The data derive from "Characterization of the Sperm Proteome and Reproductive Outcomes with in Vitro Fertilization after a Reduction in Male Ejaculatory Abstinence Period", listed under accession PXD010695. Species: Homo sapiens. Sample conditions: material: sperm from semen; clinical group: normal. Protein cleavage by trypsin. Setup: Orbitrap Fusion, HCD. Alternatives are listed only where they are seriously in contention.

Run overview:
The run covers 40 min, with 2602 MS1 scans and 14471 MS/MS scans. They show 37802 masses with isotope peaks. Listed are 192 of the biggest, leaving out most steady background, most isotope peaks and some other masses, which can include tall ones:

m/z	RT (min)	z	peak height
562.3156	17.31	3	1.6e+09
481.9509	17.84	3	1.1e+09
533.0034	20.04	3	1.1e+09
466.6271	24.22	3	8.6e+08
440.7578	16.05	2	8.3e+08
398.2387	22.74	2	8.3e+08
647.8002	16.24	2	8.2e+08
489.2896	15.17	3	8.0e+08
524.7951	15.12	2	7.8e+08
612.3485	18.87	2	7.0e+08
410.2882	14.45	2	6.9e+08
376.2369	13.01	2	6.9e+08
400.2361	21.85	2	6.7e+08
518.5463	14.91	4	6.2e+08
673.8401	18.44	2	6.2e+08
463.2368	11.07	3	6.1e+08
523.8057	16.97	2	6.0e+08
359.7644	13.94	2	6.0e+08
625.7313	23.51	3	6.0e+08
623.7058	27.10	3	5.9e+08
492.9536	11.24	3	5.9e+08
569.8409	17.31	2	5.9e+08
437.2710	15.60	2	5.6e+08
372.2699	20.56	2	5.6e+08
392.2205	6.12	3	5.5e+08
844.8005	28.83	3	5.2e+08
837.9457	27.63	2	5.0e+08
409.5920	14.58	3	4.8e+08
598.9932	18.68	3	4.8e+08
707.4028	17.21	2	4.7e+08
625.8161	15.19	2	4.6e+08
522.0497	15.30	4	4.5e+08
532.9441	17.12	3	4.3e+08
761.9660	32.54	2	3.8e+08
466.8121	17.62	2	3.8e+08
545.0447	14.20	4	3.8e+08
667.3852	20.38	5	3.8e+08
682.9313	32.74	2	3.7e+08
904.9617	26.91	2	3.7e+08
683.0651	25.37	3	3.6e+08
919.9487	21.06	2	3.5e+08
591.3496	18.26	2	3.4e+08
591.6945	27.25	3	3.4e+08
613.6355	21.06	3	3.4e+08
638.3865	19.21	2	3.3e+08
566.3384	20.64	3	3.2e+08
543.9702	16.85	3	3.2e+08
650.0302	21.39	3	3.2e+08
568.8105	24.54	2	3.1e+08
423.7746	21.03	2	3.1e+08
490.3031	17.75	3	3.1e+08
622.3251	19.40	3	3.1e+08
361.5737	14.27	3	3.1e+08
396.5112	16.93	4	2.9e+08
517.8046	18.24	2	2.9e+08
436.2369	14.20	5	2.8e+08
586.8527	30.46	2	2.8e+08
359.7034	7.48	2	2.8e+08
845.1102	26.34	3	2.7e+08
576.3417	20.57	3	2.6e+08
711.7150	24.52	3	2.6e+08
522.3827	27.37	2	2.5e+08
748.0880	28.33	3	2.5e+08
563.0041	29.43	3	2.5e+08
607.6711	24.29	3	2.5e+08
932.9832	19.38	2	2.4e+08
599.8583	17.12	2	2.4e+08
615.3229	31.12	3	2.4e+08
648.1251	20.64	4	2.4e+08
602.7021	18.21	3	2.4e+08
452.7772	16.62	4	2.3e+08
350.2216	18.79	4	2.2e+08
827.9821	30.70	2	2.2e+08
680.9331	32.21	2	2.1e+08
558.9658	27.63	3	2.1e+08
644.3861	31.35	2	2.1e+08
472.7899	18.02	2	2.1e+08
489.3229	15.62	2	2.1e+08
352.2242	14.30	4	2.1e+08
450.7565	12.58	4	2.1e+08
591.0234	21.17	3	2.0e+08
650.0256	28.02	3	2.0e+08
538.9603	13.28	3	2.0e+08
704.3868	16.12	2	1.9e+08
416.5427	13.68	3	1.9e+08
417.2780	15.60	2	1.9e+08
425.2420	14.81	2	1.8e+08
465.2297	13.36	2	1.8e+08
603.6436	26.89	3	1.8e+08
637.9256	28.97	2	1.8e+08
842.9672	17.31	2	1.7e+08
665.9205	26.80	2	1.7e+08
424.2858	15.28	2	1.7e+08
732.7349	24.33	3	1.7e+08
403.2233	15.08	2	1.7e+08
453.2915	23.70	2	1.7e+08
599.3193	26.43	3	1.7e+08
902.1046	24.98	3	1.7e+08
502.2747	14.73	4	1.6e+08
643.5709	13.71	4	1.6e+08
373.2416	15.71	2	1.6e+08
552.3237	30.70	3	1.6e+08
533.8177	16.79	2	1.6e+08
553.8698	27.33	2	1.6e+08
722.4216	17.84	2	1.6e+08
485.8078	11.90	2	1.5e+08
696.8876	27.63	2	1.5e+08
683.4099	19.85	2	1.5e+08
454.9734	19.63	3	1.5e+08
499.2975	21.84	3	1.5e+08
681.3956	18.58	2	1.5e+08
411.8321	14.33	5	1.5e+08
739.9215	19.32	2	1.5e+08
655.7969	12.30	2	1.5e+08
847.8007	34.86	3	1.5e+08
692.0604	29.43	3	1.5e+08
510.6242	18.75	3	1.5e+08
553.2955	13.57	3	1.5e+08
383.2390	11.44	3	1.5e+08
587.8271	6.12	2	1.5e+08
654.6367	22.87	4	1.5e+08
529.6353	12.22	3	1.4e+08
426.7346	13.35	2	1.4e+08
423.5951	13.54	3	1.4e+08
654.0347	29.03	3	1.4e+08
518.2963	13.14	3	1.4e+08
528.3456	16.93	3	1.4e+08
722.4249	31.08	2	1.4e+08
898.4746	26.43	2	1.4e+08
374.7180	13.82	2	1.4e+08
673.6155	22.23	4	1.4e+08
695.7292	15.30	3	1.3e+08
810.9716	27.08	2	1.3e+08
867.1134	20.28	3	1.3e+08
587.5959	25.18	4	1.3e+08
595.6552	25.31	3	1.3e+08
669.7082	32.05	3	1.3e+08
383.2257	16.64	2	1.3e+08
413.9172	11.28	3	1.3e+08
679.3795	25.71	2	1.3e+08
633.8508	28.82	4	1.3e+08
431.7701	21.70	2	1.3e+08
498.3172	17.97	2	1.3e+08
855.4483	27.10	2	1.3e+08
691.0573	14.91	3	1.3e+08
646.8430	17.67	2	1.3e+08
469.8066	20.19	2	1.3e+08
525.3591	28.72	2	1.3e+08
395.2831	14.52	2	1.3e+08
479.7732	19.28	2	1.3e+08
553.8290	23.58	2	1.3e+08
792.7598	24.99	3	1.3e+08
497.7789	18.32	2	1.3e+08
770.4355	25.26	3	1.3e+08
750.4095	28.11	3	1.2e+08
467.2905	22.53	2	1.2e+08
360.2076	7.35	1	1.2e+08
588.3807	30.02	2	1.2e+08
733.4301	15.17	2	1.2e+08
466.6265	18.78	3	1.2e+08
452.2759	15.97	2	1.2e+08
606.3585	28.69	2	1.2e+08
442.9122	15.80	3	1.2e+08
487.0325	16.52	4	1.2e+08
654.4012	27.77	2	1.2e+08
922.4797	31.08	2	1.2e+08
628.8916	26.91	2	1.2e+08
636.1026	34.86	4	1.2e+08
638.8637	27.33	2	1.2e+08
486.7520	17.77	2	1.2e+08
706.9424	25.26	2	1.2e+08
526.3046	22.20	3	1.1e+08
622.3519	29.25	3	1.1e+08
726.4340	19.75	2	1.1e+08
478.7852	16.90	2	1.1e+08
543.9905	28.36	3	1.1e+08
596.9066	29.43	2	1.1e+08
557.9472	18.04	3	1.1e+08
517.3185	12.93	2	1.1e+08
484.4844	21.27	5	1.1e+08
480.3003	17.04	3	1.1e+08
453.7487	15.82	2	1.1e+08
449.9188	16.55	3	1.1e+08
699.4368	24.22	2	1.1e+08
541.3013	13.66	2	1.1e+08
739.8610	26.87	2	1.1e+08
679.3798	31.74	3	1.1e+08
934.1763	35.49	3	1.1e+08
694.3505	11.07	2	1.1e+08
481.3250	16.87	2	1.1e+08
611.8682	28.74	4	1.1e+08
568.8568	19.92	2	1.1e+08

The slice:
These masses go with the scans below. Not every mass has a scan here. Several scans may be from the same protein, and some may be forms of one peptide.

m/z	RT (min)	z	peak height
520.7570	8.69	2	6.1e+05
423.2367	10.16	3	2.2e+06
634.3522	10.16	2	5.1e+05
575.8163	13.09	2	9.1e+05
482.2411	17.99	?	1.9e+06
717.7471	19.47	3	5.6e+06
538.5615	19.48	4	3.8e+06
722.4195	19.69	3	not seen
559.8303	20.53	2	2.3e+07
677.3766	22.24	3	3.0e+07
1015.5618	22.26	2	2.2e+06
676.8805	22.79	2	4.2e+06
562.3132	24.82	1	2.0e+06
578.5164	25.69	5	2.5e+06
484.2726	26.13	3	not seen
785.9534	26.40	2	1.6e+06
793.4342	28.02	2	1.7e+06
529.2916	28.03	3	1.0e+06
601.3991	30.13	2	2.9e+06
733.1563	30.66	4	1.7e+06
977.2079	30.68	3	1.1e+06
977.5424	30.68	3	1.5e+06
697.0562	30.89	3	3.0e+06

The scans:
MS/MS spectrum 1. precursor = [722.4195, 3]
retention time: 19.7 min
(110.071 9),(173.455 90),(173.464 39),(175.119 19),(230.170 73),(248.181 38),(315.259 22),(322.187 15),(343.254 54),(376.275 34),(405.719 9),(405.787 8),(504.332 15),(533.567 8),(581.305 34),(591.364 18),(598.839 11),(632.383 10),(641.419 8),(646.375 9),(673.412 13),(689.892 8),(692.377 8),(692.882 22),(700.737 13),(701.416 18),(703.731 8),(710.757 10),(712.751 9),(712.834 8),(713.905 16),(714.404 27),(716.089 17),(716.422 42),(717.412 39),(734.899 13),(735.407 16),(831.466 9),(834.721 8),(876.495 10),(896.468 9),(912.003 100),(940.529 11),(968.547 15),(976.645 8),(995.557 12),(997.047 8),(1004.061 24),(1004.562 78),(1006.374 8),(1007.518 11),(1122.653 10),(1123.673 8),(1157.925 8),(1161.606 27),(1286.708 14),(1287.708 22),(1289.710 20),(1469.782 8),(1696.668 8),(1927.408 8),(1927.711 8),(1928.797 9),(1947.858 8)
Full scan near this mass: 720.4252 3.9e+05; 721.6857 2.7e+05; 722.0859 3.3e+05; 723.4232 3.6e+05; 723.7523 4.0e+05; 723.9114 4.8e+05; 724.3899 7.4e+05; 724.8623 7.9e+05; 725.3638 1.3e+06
Fragment annotation: 230.170 whole tag, 315.259 a1+, 343.254 b1+, 376.275 y1+, 504.332 y3+, 581.305 y11++, 591.364 y4+, 701.416 y5-H2O+, 716.422 prec-H2O+++, 734.899 y14++, 735.407 y14++ iso1, 831.466 b15++, 912.003 y17++, 1007.518 y9+, 1161.606 y11+
Leading candidate: [TMT6plex]-LPSR[Methyl]PPLPGSGGSQSGAK[TMT6plex] 0.35

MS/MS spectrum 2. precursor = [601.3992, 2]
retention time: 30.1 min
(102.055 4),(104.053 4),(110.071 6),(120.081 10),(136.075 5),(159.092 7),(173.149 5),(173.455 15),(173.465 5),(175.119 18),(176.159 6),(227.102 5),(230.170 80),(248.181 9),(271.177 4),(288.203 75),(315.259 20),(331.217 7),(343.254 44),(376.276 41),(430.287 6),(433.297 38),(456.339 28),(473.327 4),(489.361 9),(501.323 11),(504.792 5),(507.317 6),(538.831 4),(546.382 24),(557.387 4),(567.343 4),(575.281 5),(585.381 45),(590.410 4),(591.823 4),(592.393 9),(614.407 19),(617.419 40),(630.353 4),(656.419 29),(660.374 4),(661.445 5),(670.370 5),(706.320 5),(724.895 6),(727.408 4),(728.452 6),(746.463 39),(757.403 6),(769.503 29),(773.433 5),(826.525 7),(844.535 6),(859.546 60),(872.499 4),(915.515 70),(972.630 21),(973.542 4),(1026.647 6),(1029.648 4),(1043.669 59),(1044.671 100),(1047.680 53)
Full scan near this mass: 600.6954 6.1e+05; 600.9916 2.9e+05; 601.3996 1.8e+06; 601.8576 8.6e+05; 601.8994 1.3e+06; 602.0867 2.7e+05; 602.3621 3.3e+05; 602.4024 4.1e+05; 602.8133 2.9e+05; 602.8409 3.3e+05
Fragment annotation: 102.055 E immonium, 230.170 whole tag, 315.259 a1+, 343.254 b1+, 376.276 y1+, 433.297 y2+, 456.339 b2+, 546.382 y3+, 557.387 a3+, 585.381 b3+, 592.393 prec-H2O++, 617.419 y4+, 656.419 b4+, 728.452 y5-H2O+, 746.463 y5+, 769.503 b5+, 826.525 b6+, 859.546 y6+
Leading candidate: [TMT6plex]-LLEALGK[TMT6plex] 0.90; [TMT6plex]-IIEALGK[TMT6plex] 0.10
Leucine and isoleucine cannot be told apart here.

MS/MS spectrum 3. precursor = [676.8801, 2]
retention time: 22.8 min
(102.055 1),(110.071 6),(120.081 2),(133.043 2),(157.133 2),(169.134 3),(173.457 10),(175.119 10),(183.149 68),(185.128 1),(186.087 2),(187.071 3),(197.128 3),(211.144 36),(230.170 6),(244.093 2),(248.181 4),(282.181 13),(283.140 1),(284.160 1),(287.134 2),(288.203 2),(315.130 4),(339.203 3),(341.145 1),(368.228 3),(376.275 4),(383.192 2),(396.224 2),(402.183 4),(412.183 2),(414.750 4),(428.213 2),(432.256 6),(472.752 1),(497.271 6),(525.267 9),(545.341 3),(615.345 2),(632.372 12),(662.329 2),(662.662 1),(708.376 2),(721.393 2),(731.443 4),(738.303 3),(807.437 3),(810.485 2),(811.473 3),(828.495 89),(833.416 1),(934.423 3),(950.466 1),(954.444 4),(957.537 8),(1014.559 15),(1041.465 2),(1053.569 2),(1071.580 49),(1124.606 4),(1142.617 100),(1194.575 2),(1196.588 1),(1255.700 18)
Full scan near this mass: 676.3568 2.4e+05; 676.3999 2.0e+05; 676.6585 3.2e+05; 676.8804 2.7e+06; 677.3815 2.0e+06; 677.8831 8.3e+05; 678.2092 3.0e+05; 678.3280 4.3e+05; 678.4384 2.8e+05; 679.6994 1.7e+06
Fragment annotation: -
Leading candidate: no reliable match

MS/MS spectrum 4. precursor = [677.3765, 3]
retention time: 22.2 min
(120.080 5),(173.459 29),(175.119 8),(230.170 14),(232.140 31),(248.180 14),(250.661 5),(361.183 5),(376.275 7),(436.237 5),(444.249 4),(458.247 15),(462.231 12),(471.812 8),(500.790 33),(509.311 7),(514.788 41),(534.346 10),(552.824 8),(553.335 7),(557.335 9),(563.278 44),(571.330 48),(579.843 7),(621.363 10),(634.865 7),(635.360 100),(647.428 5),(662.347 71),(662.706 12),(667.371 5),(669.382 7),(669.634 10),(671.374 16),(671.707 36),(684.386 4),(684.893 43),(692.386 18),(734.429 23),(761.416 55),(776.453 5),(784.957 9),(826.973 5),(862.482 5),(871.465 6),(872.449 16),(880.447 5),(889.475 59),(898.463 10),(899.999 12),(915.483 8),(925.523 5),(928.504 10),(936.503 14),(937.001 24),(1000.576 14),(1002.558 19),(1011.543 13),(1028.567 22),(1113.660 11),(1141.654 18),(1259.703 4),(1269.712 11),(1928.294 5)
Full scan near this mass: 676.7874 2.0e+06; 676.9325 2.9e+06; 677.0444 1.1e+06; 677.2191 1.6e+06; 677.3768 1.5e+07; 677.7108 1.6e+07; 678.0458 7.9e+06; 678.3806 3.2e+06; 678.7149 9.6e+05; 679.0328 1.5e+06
Fragment annotation: 175.119 y1+, 230.170 whole tag, 232.140 y2+, 250.661 b2++, 361.183 y3+, 436.237 y8-H2O++, 458.247 b7++, 462.231 y4+, 514.788 b8++, 563.278 y5+, 571.330 b9++, 635.360 b10++, 662.347 y6+, 667.371 b4-NH3+, 671.374 prec-H2O+++, 671.707 prec-NH3+++, 684.893 b11++, 734.429 b12++, 761.416 y7+, 784.957 b13++, 871.465 y8-H2O+, 872.449 y8-NH3+, 889.475 y8+, 898.463 b7-NH3+, 899.999 b15++, 915.483 b7+, 928.504 b16++, 1000.576 a8+, 1002.558 y9+, 1011.543 b8-NH3+, 1028.567 b8+, 1113.660 a9+, 1141.654 b9+, 1259.703 y12+, 1269.712 b10+
Leading candidate: [TMT6plex]-NRPSSGSLIQVVTTEGR 0.99

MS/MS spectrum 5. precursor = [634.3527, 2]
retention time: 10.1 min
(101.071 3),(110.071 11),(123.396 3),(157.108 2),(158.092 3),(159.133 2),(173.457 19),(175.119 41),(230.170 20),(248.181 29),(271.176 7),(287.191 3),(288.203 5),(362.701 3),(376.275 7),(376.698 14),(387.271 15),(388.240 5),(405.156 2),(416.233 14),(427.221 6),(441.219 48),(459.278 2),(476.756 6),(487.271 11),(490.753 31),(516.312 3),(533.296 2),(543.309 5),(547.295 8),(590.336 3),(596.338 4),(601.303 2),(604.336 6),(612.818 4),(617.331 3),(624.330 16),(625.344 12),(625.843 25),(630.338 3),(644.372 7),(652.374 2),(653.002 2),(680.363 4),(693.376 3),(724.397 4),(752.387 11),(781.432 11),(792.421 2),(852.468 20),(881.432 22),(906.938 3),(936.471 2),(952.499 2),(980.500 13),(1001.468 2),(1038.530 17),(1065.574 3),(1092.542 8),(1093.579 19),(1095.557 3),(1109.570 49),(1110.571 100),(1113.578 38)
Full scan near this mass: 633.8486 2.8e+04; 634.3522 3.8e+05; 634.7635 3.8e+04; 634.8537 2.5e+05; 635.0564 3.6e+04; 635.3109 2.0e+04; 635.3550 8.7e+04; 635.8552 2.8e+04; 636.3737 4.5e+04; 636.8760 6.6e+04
Fragment annotation: 101.071 Q immonium, 110.071 H immonium, 157.108 y1-H2O+, 158.092 y1-NH3+, 175.119 y1+, 230.170 whole tag, 271.176 y2-NH3+, 287.191 b1+, 288.203 y2+, 376.698 b5++, 387.271 y3+, 388.240 a2+, 416.233 b2+, 441.219 b6++, 459.278 a3+, 487.271 b3+, 490.753 b7++, 516.312 y4+, 547.295 b8++, 596.338 a4+, 624.330 b4+, 625.344 prec-H2O++, 625.843 prec-NH3++, 644.372 y5+, 724.397 a5+, 752.387 b5+, 781.432 y6+, 852.468 y7+, 881.432 b6+, 952.499 a7+, 980.500 b7+, 1093.579 b8+
Leading candidate: [TMT6plex]-GEAHQEVLR 0.99

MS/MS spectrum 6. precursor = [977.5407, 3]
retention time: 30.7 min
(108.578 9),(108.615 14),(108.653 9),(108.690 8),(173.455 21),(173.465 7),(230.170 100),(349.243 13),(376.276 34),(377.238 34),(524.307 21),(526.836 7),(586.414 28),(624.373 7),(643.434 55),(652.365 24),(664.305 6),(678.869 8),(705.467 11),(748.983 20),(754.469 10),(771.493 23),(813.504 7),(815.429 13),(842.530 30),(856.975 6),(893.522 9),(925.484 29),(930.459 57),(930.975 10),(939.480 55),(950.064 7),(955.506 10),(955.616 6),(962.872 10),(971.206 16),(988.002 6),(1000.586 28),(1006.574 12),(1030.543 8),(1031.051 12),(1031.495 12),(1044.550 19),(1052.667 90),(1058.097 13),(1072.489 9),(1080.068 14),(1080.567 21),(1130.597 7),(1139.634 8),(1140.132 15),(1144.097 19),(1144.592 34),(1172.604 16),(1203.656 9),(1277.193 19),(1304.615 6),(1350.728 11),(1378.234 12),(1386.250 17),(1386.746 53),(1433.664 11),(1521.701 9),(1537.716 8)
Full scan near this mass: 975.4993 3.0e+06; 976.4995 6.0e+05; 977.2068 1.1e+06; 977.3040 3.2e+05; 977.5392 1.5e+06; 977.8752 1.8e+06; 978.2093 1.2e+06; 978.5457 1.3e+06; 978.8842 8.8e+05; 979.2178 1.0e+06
Fragment annotation: 230.170 whole tag, 349.243 a1+, 376.276 y1+, 377.238 b1+, 524.307 b2+, 526.836 y8++, 586.414 y3+, 624.373 a3+, 643.434 y4+, 652.365 b3+, 705.467 y9++, 748.983 y10++, 754.469 y5-NH3+, 771.493 y5+, 813.504 y11++, 815.429 b4+, 842.530 y6+, 893.522 y12++, 930.459 b5+, 930.975 b11-NH3++, 939.480 b11++, 950.064 y13++, 955.616 y7+, 971.206 prec-H2O+++, 988.002 b12++, 1000.586 y14++, 1031.495 b6+, 1044.550 b13++, 1052.667 y8+, 1058.097 y15++, 1080.068 b14++, 1080.567 b14++ iso1, 1139.634 y16++, 1140.132 y16++ iso1, 1144.097 b15++, 1144.592 b7+, 1172.604 b16++, 1203.656 y17++, 1277.193 y18++, 1304.615 b8+, 1433.664 b9+
Leading candidate: [TMT6plex]-FFQYDTLC[Carbamidomethyl]ESK[TMT6plex]PLAQGPLK[TMT6plex] with an M+1 precursor 0.99

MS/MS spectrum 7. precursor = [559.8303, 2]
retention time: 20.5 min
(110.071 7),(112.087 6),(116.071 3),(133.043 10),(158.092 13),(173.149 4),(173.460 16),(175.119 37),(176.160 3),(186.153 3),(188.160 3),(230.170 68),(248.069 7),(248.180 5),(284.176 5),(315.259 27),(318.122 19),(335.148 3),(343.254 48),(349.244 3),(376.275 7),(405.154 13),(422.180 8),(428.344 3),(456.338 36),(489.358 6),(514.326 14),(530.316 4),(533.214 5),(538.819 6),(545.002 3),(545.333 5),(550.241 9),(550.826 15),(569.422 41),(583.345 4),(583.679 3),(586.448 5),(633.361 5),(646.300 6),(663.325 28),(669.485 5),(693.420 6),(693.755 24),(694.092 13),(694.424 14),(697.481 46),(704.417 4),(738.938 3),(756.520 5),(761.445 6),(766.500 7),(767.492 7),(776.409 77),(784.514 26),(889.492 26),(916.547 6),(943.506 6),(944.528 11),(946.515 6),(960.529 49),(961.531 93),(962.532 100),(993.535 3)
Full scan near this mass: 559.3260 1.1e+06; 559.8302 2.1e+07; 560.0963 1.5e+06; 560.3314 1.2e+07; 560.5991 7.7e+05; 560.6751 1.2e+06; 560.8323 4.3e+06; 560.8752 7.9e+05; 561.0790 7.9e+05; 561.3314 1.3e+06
Fragment annotation: 112.087 R-NH3 immonium, 133.043 C(cam) immonium, 158.092 y1-NH3+, 175.119 y1+, 230.170 whole tag, 248.069 internal-SC[Carbamidomethyl], 315.259 a1+, 318.122 y2-NH3+, 335.148 y2+, 343.254 b1+, 405.154 y3-NH3+, 422.180 y3+, 428.344 a2+, 456.338 b2+, 533.214 y4-NH3+, 550.241 y4+, 550.826 prec-H2O++, 569.422 b3+, 646.300 y5-NH3+, 663.325 y5+, 669.485 a4+, 697.481 b4+, 756.520 a5+, 766.500 b5-H2O+, 767.492 b5-NH3+, 776.409 y6+, 784.514 b5+
Leading candidate: [TMT6plex]-IILQSC[Carbamidomethyl]R 0.99

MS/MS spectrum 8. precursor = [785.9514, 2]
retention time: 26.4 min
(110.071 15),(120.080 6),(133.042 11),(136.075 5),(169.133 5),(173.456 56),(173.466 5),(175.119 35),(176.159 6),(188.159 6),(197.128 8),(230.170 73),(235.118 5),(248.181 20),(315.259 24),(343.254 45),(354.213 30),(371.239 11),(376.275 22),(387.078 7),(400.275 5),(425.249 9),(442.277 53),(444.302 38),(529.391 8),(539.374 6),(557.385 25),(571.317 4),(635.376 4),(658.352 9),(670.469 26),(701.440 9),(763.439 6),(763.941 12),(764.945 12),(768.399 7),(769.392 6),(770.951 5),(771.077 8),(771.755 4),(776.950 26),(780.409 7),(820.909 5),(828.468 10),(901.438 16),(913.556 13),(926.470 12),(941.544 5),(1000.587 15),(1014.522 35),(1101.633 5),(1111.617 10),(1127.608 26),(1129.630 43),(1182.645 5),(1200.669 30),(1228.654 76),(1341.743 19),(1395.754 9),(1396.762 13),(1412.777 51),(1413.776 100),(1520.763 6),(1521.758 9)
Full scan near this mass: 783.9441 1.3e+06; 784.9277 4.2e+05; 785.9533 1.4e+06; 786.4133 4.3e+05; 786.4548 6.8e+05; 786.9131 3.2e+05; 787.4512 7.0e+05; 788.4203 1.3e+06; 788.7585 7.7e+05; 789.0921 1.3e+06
Fragment annotation: 169.133 internal-PV-CO, 175.119 y1+, 197.128 internal-PV, 230.170 whole tag, 315.259 a1+, 343.254 b1+, 354.213 y3-NH3+, 371.239 y3+, 425.249 y4-NH3+, 442.277 y4+, 444.302 b2+, 529.391 a3+, 539.374 b3-H2O+, 557.385 b3+, 571.317 y5+, 658.352 y6+, 670.469 b4+, 768.399 y7-H2O+, 776.950 prec-H2O++, 901.438 y8+, 913.556 b6+, 1000.587 b7+, 1014.522 y9+, 1101.633 a8+, 1111.617 b8-H2O+, 1127.608 y10+, 1129.630 b8+, 1200.669 b9+, 1228.654 y11+
Leading candidate: [TMT6plex]-LTILDQSEAPVR 0.99

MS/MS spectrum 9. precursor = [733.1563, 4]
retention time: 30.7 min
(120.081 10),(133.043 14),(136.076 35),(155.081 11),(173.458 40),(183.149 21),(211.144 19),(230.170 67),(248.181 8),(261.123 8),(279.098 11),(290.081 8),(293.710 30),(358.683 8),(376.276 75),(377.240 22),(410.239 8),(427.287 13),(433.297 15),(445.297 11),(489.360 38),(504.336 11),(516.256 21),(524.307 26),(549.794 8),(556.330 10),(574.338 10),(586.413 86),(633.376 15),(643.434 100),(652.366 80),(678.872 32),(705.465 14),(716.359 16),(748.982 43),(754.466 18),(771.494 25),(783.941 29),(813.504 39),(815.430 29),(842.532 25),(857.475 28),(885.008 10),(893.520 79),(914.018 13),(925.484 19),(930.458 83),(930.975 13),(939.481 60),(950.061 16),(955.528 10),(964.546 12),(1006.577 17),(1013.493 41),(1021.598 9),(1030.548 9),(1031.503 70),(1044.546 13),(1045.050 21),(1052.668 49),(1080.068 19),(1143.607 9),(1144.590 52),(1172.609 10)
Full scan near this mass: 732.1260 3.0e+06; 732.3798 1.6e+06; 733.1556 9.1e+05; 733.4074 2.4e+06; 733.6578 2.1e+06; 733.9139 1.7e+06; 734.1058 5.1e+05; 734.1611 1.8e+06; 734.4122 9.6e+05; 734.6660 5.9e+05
Fragment annotation: 120.081 F immonium, 133.043 C(cam) immonium, 136.076 Y immonium, 155.081 internal-GP, 183.149 internal-PL-CO, 211.144 internal-PL, 230.170 whole tag, 279.098 internal-YD, 290.081 internal-C[Carbamidomethyl]E, 293.710 y3++, 376.276 y1+, 377.240 b1+, 410.239 internal-PLAQ, 427.287 internal-SK[TMT6plex]-H2O, 445.297 internal-SK[TMT6plex], 489.360 y2+, 524.307 b2+, 556.330 internal-ESK[TMT6plex]-H2O, 574.338 internal-ESK[TMT6plex], 586.413 y3+, 643.434 y4+, 652.366 b3+, 705.465 y9++, 748.982 y10++, 754.466 y5-NH3+, 771.494 y5+, 813.504 y11++, 815.430 b4+, 842.532 y6+, 885.008 y12-NH3++, 893.520 y12++, 930.458 b5+, 930.975 b11-NH3++, 939.481 b11++, 950.061 y13++, 1013.493 b6-H2O+, 1031.503 b6+, 1044.546 b13++, 1045.050 b13++ iso1, 1052.668 y8+, 1080.068 b14++, 1144.590 b7+, 1172.609 b16++
Leading candidate: [TMT6plex]-FFQYDTLC[Carbamidomethyl]ESK[TMT6plex]PLAQGPLK[TMT6plex] 0.99

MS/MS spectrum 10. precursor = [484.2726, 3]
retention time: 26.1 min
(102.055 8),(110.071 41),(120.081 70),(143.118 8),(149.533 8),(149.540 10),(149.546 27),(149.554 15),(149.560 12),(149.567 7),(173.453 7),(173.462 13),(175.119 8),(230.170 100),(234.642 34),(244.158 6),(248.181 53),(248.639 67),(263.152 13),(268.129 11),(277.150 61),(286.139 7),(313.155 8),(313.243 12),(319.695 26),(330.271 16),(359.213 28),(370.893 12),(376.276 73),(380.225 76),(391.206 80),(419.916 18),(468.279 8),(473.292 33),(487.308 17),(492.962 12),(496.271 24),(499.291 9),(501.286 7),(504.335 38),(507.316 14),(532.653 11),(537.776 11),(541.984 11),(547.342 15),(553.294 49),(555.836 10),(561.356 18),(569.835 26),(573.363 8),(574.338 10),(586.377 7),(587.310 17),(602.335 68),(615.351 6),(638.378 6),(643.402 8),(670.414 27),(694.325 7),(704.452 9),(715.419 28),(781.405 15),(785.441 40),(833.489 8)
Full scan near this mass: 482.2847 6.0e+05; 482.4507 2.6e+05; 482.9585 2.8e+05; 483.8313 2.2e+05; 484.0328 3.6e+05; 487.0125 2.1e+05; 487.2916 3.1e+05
Fragment annotation: 102.055 E immonium, 110.071 H immonium, 120.081 F immonium, 230.170 whole tag, 248.639 b2++, 277.150 b3++, 286.139 internal-GLD, 313.155 y2+, 359.213 b1+, 391.206 b5++, 468.279 a2+, 496.271 b2+, 553.294 b3+, 569.835 b6++, 586.377 internal-LDK[TMT6plex], 643.402 internal-GLDK[TMT6plex], 670.414 y3+, 781.405 b5+, 785.441 y4+
Leading candidate: [TMT6plex]-EHGLDK[TMT6plex]FF 0.98

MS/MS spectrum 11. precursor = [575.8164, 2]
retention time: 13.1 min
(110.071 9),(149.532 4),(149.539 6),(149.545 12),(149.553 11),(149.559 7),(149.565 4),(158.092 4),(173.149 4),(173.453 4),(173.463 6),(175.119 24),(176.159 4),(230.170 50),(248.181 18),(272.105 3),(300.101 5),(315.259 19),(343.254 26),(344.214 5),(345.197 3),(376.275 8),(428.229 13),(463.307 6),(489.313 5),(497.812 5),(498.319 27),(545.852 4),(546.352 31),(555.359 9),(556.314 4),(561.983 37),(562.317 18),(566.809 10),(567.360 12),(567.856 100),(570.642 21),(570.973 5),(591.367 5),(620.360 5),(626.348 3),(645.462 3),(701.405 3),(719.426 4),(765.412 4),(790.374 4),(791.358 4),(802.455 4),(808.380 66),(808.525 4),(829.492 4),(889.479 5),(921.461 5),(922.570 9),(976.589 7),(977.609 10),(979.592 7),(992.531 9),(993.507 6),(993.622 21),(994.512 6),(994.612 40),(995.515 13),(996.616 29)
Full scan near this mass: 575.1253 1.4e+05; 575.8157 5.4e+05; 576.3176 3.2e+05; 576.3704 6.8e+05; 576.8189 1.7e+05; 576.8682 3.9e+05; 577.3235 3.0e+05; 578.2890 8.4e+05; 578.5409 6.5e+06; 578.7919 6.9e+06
Fragment annotation: 158.092 y1-NH3+, 175.119 y1+, 230.170 whole tag, 315.259 a1+, 343.254 b1+, 566.809 prec-H2O++, 701.405 b5+, 790.374 y8-H2O+, 791.358 y8-NH3+, 802.455 b6+, 808.380 y8+, 889.479 b7+
Leading candidate: [TMT6plex]-LPSSSTSSR 0.65

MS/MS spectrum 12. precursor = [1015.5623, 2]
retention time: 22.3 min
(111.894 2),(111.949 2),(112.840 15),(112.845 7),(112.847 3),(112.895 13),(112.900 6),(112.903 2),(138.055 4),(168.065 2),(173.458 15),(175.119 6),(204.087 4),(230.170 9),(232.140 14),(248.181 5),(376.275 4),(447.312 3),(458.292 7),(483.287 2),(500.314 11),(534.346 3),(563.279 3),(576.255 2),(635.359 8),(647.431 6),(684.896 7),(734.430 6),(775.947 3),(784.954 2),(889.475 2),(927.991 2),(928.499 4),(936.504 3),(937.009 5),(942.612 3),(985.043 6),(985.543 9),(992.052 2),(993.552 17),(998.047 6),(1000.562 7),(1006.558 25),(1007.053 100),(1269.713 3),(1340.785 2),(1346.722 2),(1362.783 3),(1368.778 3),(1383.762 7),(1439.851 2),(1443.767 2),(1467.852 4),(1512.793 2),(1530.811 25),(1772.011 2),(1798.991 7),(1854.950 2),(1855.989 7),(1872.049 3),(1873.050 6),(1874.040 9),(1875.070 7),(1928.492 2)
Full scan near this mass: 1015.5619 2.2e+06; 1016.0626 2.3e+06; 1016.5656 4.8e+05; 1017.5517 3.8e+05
The same neutral mass as scan 4, in a different charge state and at about the same time. Shared peaks include scan 4's b11++, b12++, b13++, b16++, y1+, y2+, y5+ and y8+.
Fragment annotation: 175.119 y1+, 230.170 whole tag, 232.140 y2+, 483.287 b2-NH3+, 500.314 b2+, 563.279 y5+, 635.359 b10++, 684.896 b11++, 734.430 b12++, 775.947 b13-H2O++, 784.954 b13++, 889.475 y8+, 928.499 b16++, 985.543 y9-NH3+, 1006.558 prec-H2O++, 1007.053 prec-NH3++, 1269.713 b10+, 1340.785 a11+, 1346.722 y13+, 1368.778 b11+, 1439.851 a12+, 1467.852 b12+, 1512.793 y15-H2O+, 1530.811 y15+, 1798.991 b15+, 1855.989 b16+
Leading candidate: [TMT6plex]-NRPSSGSLIQVVTTEGR 0.99

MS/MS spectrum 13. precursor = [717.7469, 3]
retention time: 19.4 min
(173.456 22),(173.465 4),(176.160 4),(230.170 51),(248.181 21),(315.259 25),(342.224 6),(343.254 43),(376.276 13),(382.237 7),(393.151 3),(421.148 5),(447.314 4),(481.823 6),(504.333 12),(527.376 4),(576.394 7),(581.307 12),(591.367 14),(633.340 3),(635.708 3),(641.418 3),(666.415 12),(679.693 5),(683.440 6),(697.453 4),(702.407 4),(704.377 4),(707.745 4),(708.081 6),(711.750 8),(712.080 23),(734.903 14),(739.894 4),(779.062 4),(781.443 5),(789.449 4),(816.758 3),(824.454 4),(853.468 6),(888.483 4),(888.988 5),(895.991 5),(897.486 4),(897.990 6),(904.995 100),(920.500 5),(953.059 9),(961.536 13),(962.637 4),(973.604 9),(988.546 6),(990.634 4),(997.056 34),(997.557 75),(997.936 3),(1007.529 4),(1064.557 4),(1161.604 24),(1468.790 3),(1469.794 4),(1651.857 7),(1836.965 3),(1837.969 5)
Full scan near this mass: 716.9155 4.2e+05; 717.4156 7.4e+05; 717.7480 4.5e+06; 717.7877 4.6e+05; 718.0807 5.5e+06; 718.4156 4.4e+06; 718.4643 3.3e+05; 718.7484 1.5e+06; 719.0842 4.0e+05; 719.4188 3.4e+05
Fragment annotation: 230.170 whole tag, 315.259 a1+, 342.224 b4++, 343.254 b1+, 376.276 y1+, 382.237 b5-NH3++, 447.314 y2+, 504.333 y3+, 581.307 y11++, 591.367 y4+, 666.415 b4-NH3+, 683.440 b4+, 711.750 prec-H2O+++, 734.903 y14++, 824.454 b15++, 888.483 b17++, 888.988 b17++ iso1, 895.991 y17-H2O++, 904.995 y17++, 920.500 y8+, 962.637 a7+, 973.604 b7-NH3+, 990.634 b7+, 1007.529 y9+, 1064.557 y10+, 1161.604 y11+, 1468.790 y14+, 1469.794 y14+ iso1
Leading candidate: [TMT6plex]-LPSRPPLPGSGGSQSGAK[TMT6plex] 0.99

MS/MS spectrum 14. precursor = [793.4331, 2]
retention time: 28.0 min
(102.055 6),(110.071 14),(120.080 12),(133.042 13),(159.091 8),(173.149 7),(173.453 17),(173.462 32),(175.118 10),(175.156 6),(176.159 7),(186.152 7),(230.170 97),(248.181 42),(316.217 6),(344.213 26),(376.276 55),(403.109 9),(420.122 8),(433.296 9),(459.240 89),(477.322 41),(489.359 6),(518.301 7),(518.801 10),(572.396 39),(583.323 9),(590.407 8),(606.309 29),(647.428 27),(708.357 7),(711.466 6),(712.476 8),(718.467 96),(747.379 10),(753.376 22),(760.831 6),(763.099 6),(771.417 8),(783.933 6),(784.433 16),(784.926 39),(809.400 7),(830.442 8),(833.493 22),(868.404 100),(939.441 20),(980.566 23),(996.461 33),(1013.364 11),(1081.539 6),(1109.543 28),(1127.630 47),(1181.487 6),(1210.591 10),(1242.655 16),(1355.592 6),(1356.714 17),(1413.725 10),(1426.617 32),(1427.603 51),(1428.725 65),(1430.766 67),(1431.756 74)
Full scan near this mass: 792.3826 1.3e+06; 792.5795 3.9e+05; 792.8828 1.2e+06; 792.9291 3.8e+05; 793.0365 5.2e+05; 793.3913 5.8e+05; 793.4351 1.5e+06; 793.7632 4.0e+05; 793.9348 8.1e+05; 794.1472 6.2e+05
Fragment annotation: 120.080 F immonium, 230.170 whole tag, 316.217 a1+, 344.213 b1+, 376.276 y1+, 459.240 b2+, 477.322 y2+, 572.396 y3-H2O+, 590.407 y3+, 606.309 b3+, 647.428 y4+, 718.467 y5+, 753.376 b4+, 784.433 prec-H2O++, 784.926 prec-NH3++, 833.493 y6+, 868.404 b5+, 939.441 b6+, 980.566 y7+, 996.461 b7+, 1109.543 b8+, 1127.630 y8+, 1210.591 b9+, 1242.655 y9+
Leading candidate: [TMT6plex]-NDFFDAGITK[TMT6plex] 0.99

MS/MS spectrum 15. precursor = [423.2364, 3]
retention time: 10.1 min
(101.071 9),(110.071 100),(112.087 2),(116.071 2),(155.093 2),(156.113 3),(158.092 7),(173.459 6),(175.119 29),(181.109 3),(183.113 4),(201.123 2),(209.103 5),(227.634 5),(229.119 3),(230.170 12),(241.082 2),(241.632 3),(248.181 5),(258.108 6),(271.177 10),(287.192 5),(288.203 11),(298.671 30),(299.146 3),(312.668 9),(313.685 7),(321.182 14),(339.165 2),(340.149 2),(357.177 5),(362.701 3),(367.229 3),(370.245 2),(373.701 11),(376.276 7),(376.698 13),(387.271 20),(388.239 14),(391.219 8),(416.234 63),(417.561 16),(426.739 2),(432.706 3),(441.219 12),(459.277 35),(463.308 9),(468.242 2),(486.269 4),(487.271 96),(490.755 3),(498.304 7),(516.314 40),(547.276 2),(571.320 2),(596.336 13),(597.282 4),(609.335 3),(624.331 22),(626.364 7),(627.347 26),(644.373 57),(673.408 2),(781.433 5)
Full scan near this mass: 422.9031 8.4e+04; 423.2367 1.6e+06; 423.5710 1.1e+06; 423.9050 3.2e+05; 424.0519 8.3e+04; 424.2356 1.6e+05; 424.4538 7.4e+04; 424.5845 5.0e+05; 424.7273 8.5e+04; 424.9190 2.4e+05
The same neutral mass as scan 5, at another charge and at about the same time. Recurring here: scan 5's b6++, b7++, y1+, y2+, y3+, y4+, y5+ and y6+.
Fragment annotation: 101.071 Q immonium, 110.071 H immonium, 112.087 R-NH3 immonium, 158.092 y1-NH3+, 175.119 y1+, 181.109 internal-AH-CO, 201.123 internal-EV-CO, 209.103 internal-AH, 229.119 internal-EV, 230.170 whole tag, 258.108 internal-QE, 271.177 y2-NH3+, 287.192 b1+, 288.203 y2+, 312.668 b4++, 313.685 y5-H2O++, 339.165 internal-QEV-H2O, 357.177 internal-QEV, 370.245 y3-NH3+, 376.698 b5++, 387.271 y3+, 388.239 a2+, 391.219 y6++, 416.234 b2+, 417.561 prec-NH3+++, 426.739 y7++, 432.706 b6-NH3++, 441.219 b6++, 459.277 a3+, 487.271 b3+, 490.755 b7++, 498.304 y4-H2O+, 516.314 y4+, 596.336 a4+, 624.331 b4+, 626.364 y5-H2O+, 627.347 y5-NH3+, 644.373 y5+, 781.433 y6+
Leading candidate: [TMT6plex]-GEAHQEVLR 0.99

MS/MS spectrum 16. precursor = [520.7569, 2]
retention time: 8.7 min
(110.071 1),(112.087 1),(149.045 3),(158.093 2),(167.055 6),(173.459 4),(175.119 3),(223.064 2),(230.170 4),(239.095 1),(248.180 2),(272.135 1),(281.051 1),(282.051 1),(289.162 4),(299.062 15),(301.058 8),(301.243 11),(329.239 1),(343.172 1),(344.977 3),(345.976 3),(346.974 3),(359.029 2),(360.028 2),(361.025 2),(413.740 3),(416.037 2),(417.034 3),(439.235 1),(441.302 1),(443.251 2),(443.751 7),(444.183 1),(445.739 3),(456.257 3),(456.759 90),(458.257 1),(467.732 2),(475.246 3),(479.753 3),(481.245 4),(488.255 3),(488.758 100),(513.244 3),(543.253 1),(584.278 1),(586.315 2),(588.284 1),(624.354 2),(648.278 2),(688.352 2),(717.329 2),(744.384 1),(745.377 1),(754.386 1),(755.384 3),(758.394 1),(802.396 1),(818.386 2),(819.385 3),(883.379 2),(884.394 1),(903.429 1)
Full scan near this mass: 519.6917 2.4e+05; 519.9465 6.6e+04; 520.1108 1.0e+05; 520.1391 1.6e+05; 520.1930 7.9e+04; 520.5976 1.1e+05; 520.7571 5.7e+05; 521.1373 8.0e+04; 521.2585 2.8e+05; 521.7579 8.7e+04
Fragment annotation: 112.087 R-NH3 immonium, 158.093 y1-NH3+, 175.119 y1+, 230.170 whole tag, 272.135 y3-NH3+, 289.162 y3+, 301.243 a1+, 329.239 b1+, 458.257 b2-H2O+, 488.758 prec-CH4SO++, 648.278 y6-CH4SO+, 688.352 b4-CH4SO+, 745.377 b5-CH4SO+, 802.396 b6-CH4SO+
Leading candidate: [TMT6plex]-VM[Oxidation]M[Oxidation]EGGR 0.90

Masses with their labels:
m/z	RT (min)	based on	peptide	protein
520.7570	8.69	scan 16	[TMT6plex]-VM[Oxidation]M[Oxidation]EGGR	PABPC1 (or a close relative)
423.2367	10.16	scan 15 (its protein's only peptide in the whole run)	[TMT6plex]-GEAHQEVLR	ZDHHC2 (rests on one peptide)
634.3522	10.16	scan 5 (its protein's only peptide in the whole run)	[TMT6plex]-GEAHQEVLR	ZDHHC2 (rests on one peptide)
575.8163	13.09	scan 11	[TMT6plex]-LPSSSTSSR (uncertain)	NT5C1B, if the peptide is right
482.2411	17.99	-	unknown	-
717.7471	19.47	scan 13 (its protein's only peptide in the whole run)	[TMT6plex]-LPSRPPLPGSGGSQSGAK[TMT6plex]	PPME1 (rests on one peptide)
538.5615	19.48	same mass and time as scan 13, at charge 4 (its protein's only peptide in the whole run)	[TMT6plex]-LPSRPPLPGSGGSQSGAK[TMT6plex]	PPME1 (rests on one peptide)
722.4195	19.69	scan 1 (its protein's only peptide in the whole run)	[TMT6plex]-LPSR[Methyl]PPLPGSGGSQSGAK[TMT6plex] (only a guess)	PPME1, if the peptide is right (rests on one peptide)
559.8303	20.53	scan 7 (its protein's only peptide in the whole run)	[TMT6plex]-IILQSC[Carbamidomethyl]R	FSCN3 (rests on one peptide)
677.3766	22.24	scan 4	[TMT6plex]-NRPSSGSLIQVVTTEGR	QDPR
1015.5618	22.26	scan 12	[TMT6plex]-NRPSSGSLIQVVTTEGR	QDPR
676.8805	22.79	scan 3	unknown	-
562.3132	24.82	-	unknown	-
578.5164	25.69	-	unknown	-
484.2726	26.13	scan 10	[TMT6plex]-EHGLDK[TMT6plex]FF	NT5C1B
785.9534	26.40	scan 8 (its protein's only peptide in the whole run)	[TMT6plex]-LTILDQSEAPVR	TRAF6 (rests on one peptide)
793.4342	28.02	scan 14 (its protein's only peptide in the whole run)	[TMT6plex]-NDFFDAGITK[TMT6plex]	SLC26A8 (rests on one peptide)
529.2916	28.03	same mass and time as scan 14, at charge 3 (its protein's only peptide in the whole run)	[TMT6plex]-NDFFDAGITK[TMT6plex]	SLC26A8 (rests on one peptide)
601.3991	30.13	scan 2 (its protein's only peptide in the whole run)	[TMT6plex]-LLEALGK[TMT6plex]	MYO9B (or a close relative) (rests on one peptide)
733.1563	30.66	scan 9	[TMT6plex]-FFQYDTLC[Carbamidomethyl]ESK[TMT6plex]PLAQGPLK[TMT6plex]	NT5C1B
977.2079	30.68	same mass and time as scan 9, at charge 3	[TMT6plex]-FFQYDTLC[Carbamidomethyl]ESK[TMT6plex]PLAQGPLK[TMT6plex]	NT5C1B
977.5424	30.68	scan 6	[TMT6plex]-FFQYDTLC[Carbamidomethyl]ESK[TMT6plex]PLAQGPLK[TMT6plex] with an M+1 precursor	NT5C1B
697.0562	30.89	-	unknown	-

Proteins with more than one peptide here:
- Scans 6, 9 and 10: 2 peptides of Cytosolic 5'-nucleotidase 1B (NT5C1B, Q96P26). These scans cover residues 483-507 of its 610 residues. Scan 11 may belong here too.